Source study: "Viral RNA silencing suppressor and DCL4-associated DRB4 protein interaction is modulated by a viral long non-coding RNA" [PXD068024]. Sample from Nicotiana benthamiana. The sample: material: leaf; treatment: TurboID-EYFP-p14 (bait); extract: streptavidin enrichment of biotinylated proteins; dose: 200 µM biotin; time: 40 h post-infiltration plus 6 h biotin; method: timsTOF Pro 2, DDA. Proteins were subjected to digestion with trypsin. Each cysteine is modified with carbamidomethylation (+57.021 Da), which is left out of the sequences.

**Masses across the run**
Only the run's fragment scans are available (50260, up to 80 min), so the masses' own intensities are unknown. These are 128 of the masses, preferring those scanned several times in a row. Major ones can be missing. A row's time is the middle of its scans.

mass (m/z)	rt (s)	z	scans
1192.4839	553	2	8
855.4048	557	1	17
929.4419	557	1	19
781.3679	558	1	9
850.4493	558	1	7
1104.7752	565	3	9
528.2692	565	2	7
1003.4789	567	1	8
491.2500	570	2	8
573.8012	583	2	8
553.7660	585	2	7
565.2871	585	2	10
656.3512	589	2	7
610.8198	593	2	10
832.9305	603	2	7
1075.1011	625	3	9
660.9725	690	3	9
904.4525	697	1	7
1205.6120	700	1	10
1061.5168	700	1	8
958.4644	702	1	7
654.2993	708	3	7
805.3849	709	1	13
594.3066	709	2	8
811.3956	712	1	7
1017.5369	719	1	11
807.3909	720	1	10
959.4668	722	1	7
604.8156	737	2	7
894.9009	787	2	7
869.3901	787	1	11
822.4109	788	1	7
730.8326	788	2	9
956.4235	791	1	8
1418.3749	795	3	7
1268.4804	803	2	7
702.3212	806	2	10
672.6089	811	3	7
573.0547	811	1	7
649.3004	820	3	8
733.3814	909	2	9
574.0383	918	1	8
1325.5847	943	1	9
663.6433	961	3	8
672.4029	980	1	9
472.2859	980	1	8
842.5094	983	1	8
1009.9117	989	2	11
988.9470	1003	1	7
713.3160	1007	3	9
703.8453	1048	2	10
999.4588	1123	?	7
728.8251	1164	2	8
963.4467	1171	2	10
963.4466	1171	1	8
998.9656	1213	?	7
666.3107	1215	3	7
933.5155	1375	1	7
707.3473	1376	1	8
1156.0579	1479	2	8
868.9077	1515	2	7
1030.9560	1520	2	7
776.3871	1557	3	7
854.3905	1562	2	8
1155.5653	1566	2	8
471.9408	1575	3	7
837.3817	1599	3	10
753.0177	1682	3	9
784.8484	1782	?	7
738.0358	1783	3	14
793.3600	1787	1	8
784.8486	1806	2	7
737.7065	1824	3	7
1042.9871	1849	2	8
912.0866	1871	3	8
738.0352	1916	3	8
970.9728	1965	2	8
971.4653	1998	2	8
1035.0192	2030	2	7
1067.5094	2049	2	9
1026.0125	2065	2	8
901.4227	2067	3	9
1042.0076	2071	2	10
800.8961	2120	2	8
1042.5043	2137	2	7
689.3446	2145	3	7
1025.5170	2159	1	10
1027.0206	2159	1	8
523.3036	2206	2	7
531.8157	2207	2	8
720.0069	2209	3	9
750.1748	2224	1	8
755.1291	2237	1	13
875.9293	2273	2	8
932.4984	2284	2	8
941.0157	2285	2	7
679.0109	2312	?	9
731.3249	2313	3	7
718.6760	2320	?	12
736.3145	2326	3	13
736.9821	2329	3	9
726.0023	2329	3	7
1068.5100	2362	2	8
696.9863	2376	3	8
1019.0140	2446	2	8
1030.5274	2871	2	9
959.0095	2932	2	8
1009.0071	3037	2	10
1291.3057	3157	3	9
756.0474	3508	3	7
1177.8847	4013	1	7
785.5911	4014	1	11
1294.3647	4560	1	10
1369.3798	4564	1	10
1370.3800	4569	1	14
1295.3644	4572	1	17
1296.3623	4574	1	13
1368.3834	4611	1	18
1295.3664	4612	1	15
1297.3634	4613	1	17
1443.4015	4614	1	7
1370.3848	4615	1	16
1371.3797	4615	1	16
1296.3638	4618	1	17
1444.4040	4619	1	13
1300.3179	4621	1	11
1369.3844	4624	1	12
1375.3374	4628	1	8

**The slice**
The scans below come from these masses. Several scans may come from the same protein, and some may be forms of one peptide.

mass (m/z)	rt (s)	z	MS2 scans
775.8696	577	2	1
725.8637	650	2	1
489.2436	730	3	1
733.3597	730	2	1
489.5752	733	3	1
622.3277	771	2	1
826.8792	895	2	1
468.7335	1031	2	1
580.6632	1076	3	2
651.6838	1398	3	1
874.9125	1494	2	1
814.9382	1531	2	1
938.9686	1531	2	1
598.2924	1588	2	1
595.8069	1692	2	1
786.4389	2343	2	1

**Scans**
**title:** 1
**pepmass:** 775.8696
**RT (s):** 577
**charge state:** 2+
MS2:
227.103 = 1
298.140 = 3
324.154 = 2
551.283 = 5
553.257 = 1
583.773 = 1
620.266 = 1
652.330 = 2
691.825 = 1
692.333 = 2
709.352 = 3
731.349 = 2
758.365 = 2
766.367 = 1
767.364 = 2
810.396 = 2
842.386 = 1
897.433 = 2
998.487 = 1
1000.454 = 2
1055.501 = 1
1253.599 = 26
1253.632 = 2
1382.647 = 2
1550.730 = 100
Proposed peptide: APEPTGTSTGTPSYGK
Confidence in the match: 0.99
Marked peaks: 298.140: b3, 324.154: PEP internal, 551.283: y5, 553.257: b6, 652.330: y6, 691.825: y14^2, 692.333: y7-17, 709.352: y7, 731.349: y15-18^2, 767.364: p-17^2, 810.396: y8, 842.386: b9, 897.433: y9, 998.487: y10, 1000.454: b11, 1055.501: y11, 1253.599: y13, 1382.647: y14, 1550.730: p

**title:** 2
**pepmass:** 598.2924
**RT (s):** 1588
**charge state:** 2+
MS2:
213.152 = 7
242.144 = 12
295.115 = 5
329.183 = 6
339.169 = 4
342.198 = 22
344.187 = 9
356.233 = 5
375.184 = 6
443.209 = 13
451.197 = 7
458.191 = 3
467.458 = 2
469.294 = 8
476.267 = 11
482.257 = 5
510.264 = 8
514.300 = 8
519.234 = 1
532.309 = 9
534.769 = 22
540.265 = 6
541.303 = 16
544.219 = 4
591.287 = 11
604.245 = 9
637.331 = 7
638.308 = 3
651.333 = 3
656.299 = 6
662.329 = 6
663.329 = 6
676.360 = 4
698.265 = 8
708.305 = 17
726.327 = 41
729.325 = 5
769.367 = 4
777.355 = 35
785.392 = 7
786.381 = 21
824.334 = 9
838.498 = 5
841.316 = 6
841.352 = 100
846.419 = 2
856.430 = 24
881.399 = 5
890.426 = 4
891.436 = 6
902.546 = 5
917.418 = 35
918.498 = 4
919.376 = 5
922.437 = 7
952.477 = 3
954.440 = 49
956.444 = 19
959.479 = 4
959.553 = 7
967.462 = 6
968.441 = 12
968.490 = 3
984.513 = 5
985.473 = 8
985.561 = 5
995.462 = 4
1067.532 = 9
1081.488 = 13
Proposed peptide: GALLDADFAM(ox)R
Confidence in the match: 0.99
Marked peaks: 375.184: y3-18, 476.267: y4-64, 540.265: y4, 541.303: b6, 638.308: b7-18, 662.329: y6-64, 726.327: y6, 777.355: y7-64, 785.392: b8-18, 824.334: y7-17, 841.352: y7, 856.430: b9-18, 954.440: y8, 1067.532: y9

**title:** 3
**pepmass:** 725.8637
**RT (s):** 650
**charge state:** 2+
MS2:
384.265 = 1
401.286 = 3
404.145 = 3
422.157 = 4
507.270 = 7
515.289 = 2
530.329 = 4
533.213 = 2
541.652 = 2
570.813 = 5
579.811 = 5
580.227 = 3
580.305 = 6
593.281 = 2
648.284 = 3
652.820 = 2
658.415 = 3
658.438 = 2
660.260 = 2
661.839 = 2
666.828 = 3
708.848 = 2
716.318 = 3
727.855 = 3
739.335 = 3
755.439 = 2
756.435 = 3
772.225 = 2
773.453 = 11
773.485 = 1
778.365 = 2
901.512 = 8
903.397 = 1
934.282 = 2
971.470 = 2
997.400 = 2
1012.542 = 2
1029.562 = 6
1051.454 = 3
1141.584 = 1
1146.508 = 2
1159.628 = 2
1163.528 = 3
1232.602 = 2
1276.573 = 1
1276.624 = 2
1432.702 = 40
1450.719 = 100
Proposed peptide: EYEQQDKELIR
Confidence in the match: 0.99
Marked peaks: 384.265: y3-17, 401.286: y3, 404.145: b3-18, 422.157: b3, 515.289: y8^2, 530.329: y4, 570.813: y9-18^2, 579.811: y9^2, 652.820: y10-17^2, 658.415: y5, 660.260: b5-18, 755.439: y6-18, 756.435: y6-17, 773.453: y6, 901.512: y7, 903.397: b7-18, 1012.542: y8-17, 1029.562: y8, 1141.584: y9-17, 1146.508: b9-17, 1163.528: b9, 1276.624: b10, 1450.719: p

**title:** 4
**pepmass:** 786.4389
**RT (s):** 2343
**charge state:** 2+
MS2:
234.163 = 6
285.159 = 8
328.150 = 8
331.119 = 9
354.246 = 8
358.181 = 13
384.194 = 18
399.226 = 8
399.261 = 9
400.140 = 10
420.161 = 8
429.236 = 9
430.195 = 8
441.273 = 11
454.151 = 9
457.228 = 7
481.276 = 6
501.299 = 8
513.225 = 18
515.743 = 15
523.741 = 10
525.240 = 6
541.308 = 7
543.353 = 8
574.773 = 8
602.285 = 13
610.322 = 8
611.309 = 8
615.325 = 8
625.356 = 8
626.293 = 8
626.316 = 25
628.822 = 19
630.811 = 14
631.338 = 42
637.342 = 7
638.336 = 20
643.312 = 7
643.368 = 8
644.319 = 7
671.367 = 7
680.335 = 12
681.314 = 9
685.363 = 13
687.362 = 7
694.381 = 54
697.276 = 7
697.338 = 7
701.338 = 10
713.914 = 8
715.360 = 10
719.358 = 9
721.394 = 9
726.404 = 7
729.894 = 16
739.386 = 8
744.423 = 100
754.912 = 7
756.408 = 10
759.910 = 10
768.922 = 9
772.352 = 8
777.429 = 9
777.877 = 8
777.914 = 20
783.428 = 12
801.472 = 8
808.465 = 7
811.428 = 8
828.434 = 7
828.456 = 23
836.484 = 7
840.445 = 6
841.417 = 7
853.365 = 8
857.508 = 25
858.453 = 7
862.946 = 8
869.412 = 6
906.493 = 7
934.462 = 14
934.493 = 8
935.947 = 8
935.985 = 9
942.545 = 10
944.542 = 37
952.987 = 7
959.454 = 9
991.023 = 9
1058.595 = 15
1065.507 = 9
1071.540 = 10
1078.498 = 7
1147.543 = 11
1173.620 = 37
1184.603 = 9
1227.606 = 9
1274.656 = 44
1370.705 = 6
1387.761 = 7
Proposed peptide: IALTDNSIIDQALGK
Confidence in the match: 0.99
Marked peaks: 399.261: b4, 429.236: SIID internal, 430.195: DNSI internal, 610.322: b6-18, 611.309: b6-17, 628.822: y12-18^2, 631.338: y6, 685.363: y13-18^2, 694.381: y13^2, 697.338: b7-18, 715.360: b7, 721.394: y14-17^2, 726.404: y7-18, 729.894: y14^2, 744.423: y7, 777.429: p-18^2, 777.914: p-17^2, 811.428: b8-17, 828.456: b8, 857.508: y8, 944.542: y9, 1058.595: y10, 1173.620: y11, 1184.603: b11, 1274.656: y12, 1370.705: y13-17, 1387.761: y13

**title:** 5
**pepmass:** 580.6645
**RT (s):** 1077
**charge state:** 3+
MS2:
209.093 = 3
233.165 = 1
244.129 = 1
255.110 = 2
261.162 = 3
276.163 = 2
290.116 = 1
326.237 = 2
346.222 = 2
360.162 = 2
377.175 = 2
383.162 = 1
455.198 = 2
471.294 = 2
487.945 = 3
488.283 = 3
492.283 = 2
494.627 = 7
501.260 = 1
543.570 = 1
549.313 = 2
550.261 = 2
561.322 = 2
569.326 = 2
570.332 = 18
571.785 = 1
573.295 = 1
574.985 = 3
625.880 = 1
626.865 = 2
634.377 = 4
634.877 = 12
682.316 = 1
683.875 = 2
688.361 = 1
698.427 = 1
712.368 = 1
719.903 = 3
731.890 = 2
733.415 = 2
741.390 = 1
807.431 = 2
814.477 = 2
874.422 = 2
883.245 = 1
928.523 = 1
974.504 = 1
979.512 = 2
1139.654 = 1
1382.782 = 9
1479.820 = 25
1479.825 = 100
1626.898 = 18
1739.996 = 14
Proposed peptide: IFPDKPVTLRPAETR
Confidence in the match: 0.99
Marked peaks: 233.165: a2, 244.129: DK internal, 261.162: b2, 276.163: y2, 561.322: y10-18^2, 570.332: y10^2, 573.295: y5, 574.985: p-17^3, 634.377: y11^2, 712.368: y6-17, 1139.654: y10, 1382.782: y12, 1479.825: y13, 1626.898: y14

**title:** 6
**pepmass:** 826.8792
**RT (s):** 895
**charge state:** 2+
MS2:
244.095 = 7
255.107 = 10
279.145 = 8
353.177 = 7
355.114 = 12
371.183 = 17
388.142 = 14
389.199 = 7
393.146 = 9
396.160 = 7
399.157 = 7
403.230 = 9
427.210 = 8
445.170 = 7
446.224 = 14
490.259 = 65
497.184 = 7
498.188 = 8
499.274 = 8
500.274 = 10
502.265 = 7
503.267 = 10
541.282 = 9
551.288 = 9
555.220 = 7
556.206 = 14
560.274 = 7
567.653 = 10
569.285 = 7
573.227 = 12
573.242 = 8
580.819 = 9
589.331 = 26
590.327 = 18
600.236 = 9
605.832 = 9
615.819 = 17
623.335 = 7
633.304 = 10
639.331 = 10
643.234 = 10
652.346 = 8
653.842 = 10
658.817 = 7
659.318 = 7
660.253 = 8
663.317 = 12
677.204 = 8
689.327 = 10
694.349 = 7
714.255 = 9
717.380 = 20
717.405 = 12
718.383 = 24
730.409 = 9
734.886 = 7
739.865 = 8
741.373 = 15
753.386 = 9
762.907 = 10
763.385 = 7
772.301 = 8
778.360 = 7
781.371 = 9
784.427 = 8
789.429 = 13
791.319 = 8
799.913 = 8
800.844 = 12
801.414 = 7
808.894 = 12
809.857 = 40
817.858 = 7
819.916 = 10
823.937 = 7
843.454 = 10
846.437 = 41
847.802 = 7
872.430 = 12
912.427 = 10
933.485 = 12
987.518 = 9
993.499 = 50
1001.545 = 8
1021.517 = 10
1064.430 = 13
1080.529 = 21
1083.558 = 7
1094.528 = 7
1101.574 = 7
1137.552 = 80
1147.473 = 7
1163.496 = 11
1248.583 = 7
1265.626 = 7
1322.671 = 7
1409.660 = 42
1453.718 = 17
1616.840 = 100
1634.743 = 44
Proposed peptide: DQGSQGSFEQVSVER
Confidence in the match: 0.99
Marked peaks: 244.095: b2, 388.142: b4, 403.230: y3, 490.259: y4, 498.188: b5-18, 555.220: b6-18, 556.206: b6-17, 560.274: y10-18^2, 569.285: y10^2, 573.227: b6, 589.331: y5, 633.304: y11^2, 643.234: b7-17, 660.253: b7, 717.380: y6, 817.858: p-18^2, 846.437: y7, 993.499: y8, 1064.430: b10, 1080.529: y9, 1137.552: y10, 1163.496: b11, 1248.583: y11-17, 1265.626: y11, 1409.660: y13

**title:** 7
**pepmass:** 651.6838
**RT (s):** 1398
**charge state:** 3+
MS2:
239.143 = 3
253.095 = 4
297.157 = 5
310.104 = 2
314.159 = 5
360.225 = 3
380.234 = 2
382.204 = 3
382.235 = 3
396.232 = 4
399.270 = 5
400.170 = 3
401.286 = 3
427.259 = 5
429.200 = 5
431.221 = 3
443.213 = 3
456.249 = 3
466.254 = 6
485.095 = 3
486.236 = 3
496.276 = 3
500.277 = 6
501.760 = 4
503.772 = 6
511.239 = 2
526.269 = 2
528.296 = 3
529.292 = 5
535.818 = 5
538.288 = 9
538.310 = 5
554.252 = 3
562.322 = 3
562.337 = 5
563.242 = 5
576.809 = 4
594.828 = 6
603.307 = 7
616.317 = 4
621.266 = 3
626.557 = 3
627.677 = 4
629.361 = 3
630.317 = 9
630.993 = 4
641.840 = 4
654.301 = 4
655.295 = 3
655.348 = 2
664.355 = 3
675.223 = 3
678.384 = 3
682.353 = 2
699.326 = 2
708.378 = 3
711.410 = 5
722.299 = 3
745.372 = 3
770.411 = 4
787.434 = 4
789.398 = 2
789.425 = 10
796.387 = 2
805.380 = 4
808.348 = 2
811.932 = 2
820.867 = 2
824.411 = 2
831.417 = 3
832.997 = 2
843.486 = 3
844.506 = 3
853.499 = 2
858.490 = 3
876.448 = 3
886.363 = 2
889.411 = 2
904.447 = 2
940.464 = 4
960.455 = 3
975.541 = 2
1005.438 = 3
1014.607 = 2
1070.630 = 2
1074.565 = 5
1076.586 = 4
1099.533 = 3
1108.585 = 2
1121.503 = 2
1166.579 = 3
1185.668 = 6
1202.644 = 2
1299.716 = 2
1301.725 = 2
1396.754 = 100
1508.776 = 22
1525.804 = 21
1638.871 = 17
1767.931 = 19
Proposed peptide: ALELEPNDGGIKNQLAAAK picked at isotope +1
Confidence in the match: 0.85
Also possible: something else - 0.15
Marked peaks: 360.225: y4, 427.259: b4, 535.818: y11^2, 538.288: b5-18, 627.677: y18^3, 641.840: y13-17^2, 1070.630: y11, 1185.668: y12, 1299.716: y13, 1396.754: y14, 1508.776: y15-17, 1525.804: y15, 1638.871: y16, 1767.931: y17

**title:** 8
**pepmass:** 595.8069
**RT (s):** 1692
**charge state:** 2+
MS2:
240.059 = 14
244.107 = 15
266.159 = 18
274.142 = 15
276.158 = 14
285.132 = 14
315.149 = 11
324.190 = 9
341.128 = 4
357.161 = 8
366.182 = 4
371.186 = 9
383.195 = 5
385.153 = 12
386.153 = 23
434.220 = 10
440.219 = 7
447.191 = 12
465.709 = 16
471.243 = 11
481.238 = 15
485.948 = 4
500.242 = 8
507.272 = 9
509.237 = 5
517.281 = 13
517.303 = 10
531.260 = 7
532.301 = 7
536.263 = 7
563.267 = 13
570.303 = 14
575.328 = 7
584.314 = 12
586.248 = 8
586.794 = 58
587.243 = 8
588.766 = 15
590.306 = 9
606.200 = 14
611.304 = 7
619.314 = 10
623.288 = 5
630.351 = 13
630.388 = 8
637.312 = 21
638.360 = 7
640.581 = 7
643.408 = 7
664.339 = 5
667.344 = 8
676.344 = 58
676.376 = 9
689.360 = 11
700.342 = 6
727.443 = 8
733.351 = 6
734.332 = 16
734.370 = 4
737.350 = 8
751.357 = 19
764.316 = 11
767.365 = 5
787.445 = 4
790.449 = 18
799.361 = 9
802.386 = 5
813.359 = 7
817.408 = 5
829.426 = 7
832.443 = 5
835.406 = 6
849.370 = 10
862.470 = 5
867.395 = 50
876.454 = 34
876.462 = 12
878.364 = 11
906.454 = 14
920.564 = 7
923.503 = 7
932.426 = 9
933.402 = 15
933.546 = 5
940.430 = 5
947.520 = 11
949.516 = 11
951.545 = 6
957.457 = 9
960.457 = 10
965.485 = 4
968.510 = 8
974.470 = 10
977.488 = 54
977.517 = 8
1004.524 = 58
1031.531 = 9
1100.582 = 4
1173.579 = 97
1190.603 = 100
Proposed peptide: WGASLLEEASK
Confidence in the match: 0.99
Marked peaks: 244.107: b2, 315.149: b3, 434.220: y4, 563.267: y5, 586.794: p-18^2, 676.344: y6, 876.462: y8, 947.520: y9, 957.457: b9, 1004.524: y10, 1190.603: p

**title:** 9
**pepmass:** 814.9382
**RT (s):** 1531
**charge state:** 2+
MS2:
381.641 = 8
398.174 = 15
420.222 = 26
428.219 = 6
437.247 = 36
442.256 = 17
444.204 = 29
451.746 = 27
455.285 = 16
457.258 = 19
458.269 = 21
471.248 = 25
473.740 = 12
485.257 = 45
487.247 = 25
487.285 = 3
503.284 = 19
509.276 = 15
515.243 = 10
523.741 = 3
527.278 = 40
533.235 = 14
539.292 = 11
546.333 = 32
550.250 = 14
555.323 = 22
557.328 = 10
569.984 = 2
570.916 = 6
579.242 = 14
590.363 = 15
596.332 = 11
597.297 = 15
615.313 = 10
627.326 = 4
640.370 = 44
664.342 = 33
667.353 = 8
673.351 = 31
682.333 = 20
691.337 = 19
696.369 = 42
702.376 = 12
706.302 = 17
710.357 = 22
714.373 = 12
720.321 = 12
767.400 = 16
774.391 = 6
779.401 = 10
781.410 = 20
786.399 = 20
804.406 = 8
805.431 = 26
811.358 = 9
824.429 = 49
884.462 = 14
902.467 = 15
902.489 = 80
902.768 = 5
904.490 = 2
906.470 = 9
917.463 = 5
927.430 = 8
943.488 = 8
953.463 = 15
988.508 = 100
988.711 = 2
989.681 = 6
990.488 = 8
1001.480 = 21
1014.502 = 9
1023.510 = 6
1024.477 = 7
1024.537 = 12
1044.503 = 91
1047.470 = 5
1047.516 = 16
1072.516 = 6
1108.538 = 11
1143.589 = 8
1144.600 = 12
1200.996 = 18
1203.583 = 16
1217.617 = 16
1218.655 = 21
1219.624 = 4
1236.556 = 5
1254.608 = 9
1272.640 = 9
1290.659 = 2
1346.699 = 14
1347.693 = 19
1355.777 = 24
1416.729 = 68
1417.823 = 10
Proposed peptide: VIAQDLSPESTLVEK
Confidence in the match: 0.98
Marked peaks: 428.219: IAQD internal, 451.746: y8^2, 509.276: b5-18, 527.278: b5, 640.370: b6, 664.342: y12-18^2, 673.351: y12^2, 805.431: y7, 884.462: y8-18, 902.489: y8, 1023.510: b10-17, 1217.617: y11, 1416.729: y13

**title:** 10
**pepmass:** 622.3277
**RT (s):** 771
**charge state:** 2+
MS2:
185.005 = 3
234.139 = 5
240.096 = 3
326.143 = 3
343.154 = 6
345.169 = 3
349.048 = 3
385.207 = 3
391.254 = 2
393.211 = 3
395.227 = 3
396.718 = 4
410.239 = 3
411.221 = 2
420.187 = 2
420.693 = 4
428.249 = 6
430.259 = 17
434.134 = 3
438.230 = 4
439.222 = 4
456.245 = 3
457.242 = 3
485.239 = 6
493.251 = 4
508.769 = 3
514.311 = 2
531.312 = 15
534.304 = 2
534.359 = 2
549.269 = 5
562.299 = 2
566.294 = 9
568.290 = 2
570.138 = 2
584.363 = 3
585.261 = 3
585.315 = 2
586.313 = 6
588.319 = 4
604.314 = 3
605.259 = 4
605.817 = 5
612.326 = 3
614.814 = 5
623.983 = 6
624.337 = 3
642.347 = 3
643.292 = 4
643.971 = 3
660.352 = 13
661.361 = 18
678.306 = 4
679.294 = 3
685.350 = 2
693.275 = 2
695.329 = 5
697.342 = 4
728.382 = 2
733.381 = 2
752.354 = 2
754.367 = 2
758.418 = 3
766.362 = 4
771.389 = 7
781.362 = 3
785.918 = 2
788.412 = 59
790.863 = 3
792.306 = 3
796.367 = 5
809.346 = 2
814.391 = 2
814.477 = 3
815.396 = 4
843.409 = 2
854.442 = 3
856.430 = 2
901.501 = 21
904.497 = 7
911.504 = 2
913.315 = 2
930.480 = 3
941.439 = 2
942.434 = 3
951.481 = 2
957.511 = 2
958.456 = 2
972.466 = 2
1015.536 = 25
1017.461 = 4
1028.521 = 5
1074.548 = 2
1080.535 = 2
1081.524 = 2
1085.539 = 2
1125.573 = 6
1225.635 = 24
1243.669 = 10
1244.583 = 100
Proposed peptide: EVNIQETPVSK
Confidence in the match: 0.99
Marked peaks: 385.207: TPVS internal, 428.249: a4, 430.259: y4, 438.230: b4-18, 439.222: b4-17, 456.245: b4, 531.312: y5, 566.294: b5-18, 642.347: y6-18, 660.352: y6, 695.329: b6-18, 771.389: y7-17, 788.412: y7, 814.391: b7, 901.501: y8, 1015.536: y9

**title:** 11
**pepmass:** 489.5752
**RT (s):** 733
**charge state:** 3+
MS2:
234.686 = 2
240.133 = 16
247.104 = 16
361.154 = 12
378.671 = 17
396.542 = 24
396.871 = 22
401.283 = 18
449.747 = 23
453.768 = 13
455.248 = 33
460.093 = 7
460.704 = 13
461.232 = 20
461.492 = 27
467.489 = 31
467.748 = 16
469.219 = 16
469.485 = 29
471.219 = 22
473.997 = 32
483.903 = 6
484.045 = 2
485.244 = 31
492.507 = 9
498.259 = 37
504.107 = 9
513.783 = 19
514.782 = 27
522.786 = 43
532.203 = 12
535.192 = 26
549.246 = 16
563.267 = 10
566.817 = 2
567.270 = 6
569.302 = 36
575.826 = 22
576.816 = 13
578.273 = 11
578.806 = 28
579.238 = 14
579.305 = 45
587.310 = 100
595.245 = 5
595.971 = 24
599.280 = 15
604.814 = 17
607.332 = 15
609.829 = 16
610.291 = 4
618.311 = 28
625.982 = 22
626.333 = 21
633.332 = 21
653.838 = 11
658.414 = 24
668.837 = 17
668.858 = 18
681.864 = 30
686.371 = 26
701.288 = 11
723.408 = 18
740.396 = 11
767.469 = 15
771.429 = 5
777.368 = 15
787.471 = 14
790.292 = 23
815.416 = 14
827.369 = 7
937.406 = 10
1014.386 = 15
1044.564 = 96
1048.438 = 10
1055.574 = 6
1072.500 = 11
Proposed peptide: EYEEQEKELIR picked at isotope +1
Confidence in the match: 0.98
Marked peaks: 401.283: y3, 449.747: y7-17^2, 513.783: y8-18^2, 522.786: y8^2, 578.806: y9-17^2, 579.305: y9-17^2 isotope, 587.310: y9^2, 658.414: y5, 668.837: y10^2, 787.471: y6, 790.292: b6-18, 1044.564: y8

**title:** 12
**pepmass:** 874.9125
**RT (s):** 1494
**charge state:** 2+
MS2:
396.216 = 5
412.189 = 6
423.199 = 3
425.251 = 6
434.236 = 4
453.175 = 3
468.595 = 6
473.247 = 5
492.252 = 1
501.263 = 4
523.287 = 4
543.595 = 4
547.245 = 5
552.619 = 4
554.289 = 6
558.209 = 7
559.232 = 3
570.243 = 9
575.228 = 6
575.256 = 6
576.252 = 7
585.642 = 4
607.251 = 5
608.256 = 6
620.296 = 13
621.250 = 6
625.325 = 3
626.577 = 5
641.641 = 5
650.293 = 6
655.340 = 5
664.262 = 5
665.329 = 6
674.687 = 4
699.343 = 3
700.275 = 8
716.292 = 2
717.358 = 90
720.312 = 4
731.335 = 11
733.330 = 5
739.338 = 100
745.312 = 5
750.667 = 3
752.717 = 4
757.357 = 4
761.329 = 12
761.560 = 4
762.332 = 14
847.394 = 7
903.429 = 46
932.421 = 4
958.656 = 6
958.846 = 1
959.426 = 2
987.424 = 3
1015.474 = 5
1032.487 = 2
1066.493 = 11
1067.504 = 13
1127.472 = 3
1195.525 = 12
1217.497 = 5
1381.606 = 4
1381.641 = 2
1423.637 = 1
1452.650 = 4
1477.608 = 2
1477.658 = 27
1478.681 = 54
Proposed peptide: ASIPGQEYWPEGTASR
Confidence in the match: 0.90
Marked peaks: 434.236: y4, 473.247: y5-18, 554.289: b6, 607.251: QEYW internal, 620.296: y6, 665.329: b7-18, 699.343: y7-18, 717.358: y7, 739.338: y13^2, 903.429: y8, 1032.487: b9, 1066.493: y9, 1067.504: y9 isotope, 1195.525: y10, 1477.658: y13

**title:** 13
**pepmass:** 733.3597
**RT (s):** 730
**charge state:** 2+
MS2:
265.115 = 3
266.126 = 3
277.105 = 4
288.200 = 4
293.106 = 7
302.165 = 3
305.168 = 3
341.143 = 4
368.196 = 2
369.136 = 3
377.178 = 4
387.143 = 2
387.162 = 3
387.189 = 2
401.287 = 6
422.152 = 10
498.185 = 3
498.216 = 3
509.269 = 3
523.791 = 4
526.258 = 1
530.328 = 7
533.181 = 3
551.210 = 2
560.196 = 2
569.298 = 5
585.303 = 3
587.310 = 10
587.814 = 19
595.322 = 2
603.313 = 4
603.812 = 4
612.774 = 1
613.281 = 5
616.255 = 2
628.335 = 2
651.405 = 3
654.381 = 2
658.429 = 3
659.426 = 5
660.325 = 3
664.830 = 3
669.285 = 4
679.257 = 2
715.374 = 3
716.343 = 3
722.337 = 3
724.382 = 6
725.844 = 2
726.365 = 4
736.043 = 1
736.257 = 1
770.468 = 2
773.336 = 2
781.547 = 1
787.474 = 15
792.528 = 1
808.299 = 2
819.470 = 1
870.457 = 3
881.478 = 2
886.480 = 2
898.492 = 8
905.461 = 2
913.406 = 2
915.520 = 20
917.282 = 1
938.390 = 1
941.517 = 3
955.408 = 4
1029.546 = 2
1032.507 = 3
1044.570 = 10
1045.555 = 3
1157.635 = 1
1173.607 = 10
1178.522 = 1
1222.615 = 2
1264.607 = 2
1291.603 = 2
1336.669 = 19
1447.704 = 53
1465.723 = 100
Proposed peptide: EYEEQEKELIR
Confidence in the match: 0.99
Marked peaks: 265.115: a2, 288.200: y2, 387.189: EKE internal, 401.287: y3, 422.152: b3, 530.328: y4, 533.181: b4-18, 587.310: y9^2, 658.429: y5, 660.325: y10-17^2, 679.257: b5, 787.474: y6, 808.299: b6, 898.492: y7-17, 915.520: y7, 1044.570: y8, 1173.607: y9, 1178.522: b9, 1291.603: b10, 1336.669: y10, 1465.723: p

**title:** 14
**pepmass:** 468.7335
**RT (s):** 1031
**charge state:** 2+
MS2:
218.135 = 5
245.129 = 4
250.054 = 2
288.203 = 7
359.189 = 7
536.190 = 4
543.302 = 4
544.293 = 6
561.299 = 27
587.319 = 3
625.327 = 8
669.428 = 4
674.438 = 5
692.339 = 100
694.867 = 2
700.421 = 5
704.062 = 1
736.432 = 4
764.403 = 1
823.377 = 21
Proposed peptide: IMMGTDIR
Confidence in the match: 0.99
Marked peaks: 245.129: b2, 288.203: y2, 561.299: y5, 692.339: y6, 823.377: y7

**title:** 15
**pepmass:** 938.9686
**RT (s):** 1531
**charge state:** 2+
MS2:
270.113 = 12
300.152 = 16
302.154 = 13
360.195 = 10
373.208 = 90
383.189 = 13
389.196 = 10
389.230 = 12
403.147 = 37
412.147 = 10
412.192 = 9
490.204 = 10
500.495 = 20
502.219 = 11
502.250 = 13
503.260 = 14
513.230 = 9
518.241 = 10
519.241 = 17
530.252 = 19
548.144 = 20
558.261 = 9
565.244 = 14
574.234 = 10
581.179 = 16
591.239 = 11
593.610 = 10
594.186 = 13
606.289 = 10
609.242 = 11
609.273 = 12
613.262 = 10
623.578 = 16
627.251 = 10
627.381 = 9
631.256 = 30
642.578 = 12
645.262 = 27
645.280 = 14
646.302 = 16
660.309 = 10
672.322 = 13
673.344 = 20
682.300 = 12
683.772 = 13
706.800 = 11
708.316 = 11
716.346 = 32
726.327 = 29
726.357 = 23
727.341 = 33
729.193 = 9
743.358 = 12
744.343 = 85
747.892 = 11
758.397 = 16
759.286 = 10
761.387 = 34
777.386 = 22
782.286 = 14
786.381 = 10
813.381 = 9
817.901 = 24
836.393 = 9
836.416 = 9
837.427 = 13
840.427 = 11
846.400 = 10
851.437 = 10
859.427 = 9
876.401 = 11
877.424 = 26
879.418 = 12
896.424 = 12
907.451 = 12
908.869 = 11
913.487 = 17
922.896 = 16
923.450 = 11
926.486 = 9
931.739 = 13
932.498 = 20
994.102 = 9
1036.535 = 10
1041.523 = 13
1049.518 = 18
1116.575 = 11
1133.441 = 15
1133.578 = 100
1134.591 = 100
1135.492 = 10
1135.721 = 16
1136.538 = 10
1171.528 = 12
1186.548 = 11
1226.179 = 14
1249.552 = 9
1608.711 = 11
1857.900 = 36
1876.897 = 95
Proposed peptide: EIGETDVPLSYSGGVPEK
Confidence in the match: 0.99
Marked peaks: 300.152: b3, 373.208: y3, 403.147: GETD internal, 502.250: a5, 530.252: b5, 627.251: b6-18, 645.280: b6, 673.344: y7, 716.346: y14-17^2, 726.327: b7-18, 744.343: b7, 817.901: y16^2, 836.416: y8, 923.450: y9, 1036.535: y10, 1041.523: b10, 1116.575: y11-17, 1133.578: y11, 1134.591: y11 isotope, 1186.548: b11-18

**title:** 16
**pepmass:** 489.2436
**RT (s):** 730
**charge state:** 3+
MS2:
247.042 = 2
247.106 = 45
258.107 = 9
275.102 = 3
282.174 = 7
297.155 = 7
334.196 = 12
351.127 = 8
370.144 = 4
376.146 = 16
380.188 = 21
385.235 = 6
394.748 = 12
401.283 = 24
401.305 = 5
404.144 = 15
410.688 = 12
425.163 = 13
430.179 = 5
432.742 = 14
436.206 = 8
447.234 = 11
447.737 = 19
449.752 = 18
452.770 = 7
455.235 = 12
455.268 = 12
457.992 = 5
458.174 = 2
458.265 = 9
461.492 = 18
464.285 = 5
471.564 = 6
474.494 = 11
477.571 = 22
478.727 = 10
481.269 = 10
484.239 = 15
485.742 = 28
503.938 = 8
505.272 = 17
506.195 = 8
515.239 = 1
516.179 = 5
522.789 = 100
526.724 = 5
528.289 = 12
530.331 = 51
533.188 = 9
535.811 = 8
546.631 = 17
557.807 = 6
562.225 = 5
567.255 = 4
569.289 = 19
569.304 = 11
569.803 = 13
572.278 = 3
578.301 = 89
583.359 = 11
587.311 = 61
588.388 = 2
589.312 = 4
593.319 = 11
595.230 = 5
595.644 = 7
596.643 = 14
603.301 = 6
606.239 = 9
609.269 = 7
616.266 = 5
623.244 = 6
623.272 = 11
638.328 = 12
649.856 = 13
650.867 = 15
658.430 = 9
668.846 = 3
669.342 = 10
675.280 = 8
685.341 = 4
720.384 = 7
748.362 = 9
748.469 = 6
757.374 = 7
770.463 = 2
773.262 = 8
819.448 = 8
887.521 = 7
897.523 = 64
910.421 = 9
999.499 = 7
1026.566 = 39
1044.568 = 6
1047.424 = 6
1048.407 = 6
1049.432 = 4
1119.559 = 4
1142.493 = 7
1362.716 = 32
Same neutral mass as scan 13, in a different charge state and at about the same time. Shared peaks include that scan's y3, y4, y5, y8 and y9^2.
Proposed peptide: EYEEQEKELIR
Confidence in the match: 0.99
Marked peaks: 275.102: b2-18, 385.235: y6-18^2, 401.283: y3, 404.144: b3-18, 449.752: y7-17^2, 458.265: y7^2, 522.789: y8^2, 530.331: y4, 533.188: b4-18, 578.301: y9-18^2, 587.311: y9^2, 658.430: y5, 668.846: y10^2, 897.523: y7-18, 1026.566: y8-18, 1044.568: y8, 1047.424: b8-18, 1048.407: b8-17

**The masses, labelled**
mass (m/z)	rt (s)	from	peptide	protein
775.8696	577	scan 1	APEPTGTSTGTPSYGK	Uncharacterized protein LOC104217928 isoform X1 (A0A1U7VET7)
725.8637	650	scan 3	EYEQQDKELIR	a variant or close relative of 60S ribosomal protein L7-4 (A0A1U7WWG3)
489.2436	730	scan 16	EYEEQEKELIR	60S ribosomal protein L7-4 (A0A1U7WWG3)
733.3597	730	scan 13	EYEEQEKELIR	60S ribosomal protein L7-4 (A0A1U7WWG3)
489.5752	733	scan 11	EYEEQEKELIR picked at isotope +1	60S ribosomal protein L7-4 (A0A1U7WWG3)
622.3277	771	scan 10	EVNIQETPVSK	CBS domain-containing protein CBSCBSPB1-like isoform X1 (A0AC58TRX1)
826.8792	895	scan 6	DQGSQGSFEQVSVER	Uncharacterized protein LOC104217928 isoform X1 (A0A1U7VET7)
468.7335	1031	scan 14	IMMGTDIR	Uncharacterized protein LOC104217928 isoform X1 (A0A1U7VET7)
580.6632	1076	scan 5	IFPDKPVTLRPAETR	rpl16
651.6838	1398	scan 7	ALELEPNDGGIKNQLAAAK picked at isotope +1	peptidylprolyl isomerase (A0A1U7V3B8)
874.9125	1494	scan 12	ASIPGQEYWPEGTASR	Uncharacterized protein LOC104217928 isoform X1 (A0A1U7VET7)
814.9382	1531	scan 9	VIAQDLSPESTLVEK	CBS domain-containing protein CBSCBSPB1-like isoform X1 (A0AC58TRX1)
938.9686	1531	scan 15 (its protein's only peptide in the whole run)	EIGETDVPLSYSGGVPEK	Uncharacterized TPR repeat-containing protein At1g05150-like (A0A1U7YFV4) (rests on one peptide)
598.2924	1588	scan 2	GALLDADFAM(ox)R	peptidylprolyl isomerase (A0A1U7V3B8)
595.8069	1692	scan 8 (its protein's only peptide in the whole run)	WGASLLEEASK	Tetratricopeptide repeat protein 37 isoform X1 (A0A1U7XB39) (rests on one peptide)
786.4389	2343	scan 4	IALTDNSIIDQALGK	60S ribosomal protein L7-4 (A0A1U7WWG3)

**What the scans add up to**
- Scans 1, 6, 12 and 14: 4 peptides of Uncharacterized protein LOC104217928 isoform X1 (LOC104217928, A0A1U7VET7, Nicotiana sylvestris). These scans cover residues 73-87, 109-124, 130-145 and 360-367 of its 531 residues.
- Scans 2 and 7: 2 peptides of peptidylprolyl isomerase (LOC104211985, A0A1U7V3B8, Nicotiana sylvestris). These scans cover residues 282-292 and 324-342 of its 362 residues.
- Scans 3, 4, 11, 13 and 16: 3 peptides of 60S ribosomal protein L7-4 (LOC104231621, A0A1U7WWG3, Nicotiana sylvestris) or of its close relatives.
- Scans 9 and 10: 2 peptides of CBS domain-containing protein CBSCBSPB1-like isoform X1 (LOC107759513, A0AC58TRX1, Nicotiana tabacum). These scans cover residues 117-127 and 282-296 of its 562 residues.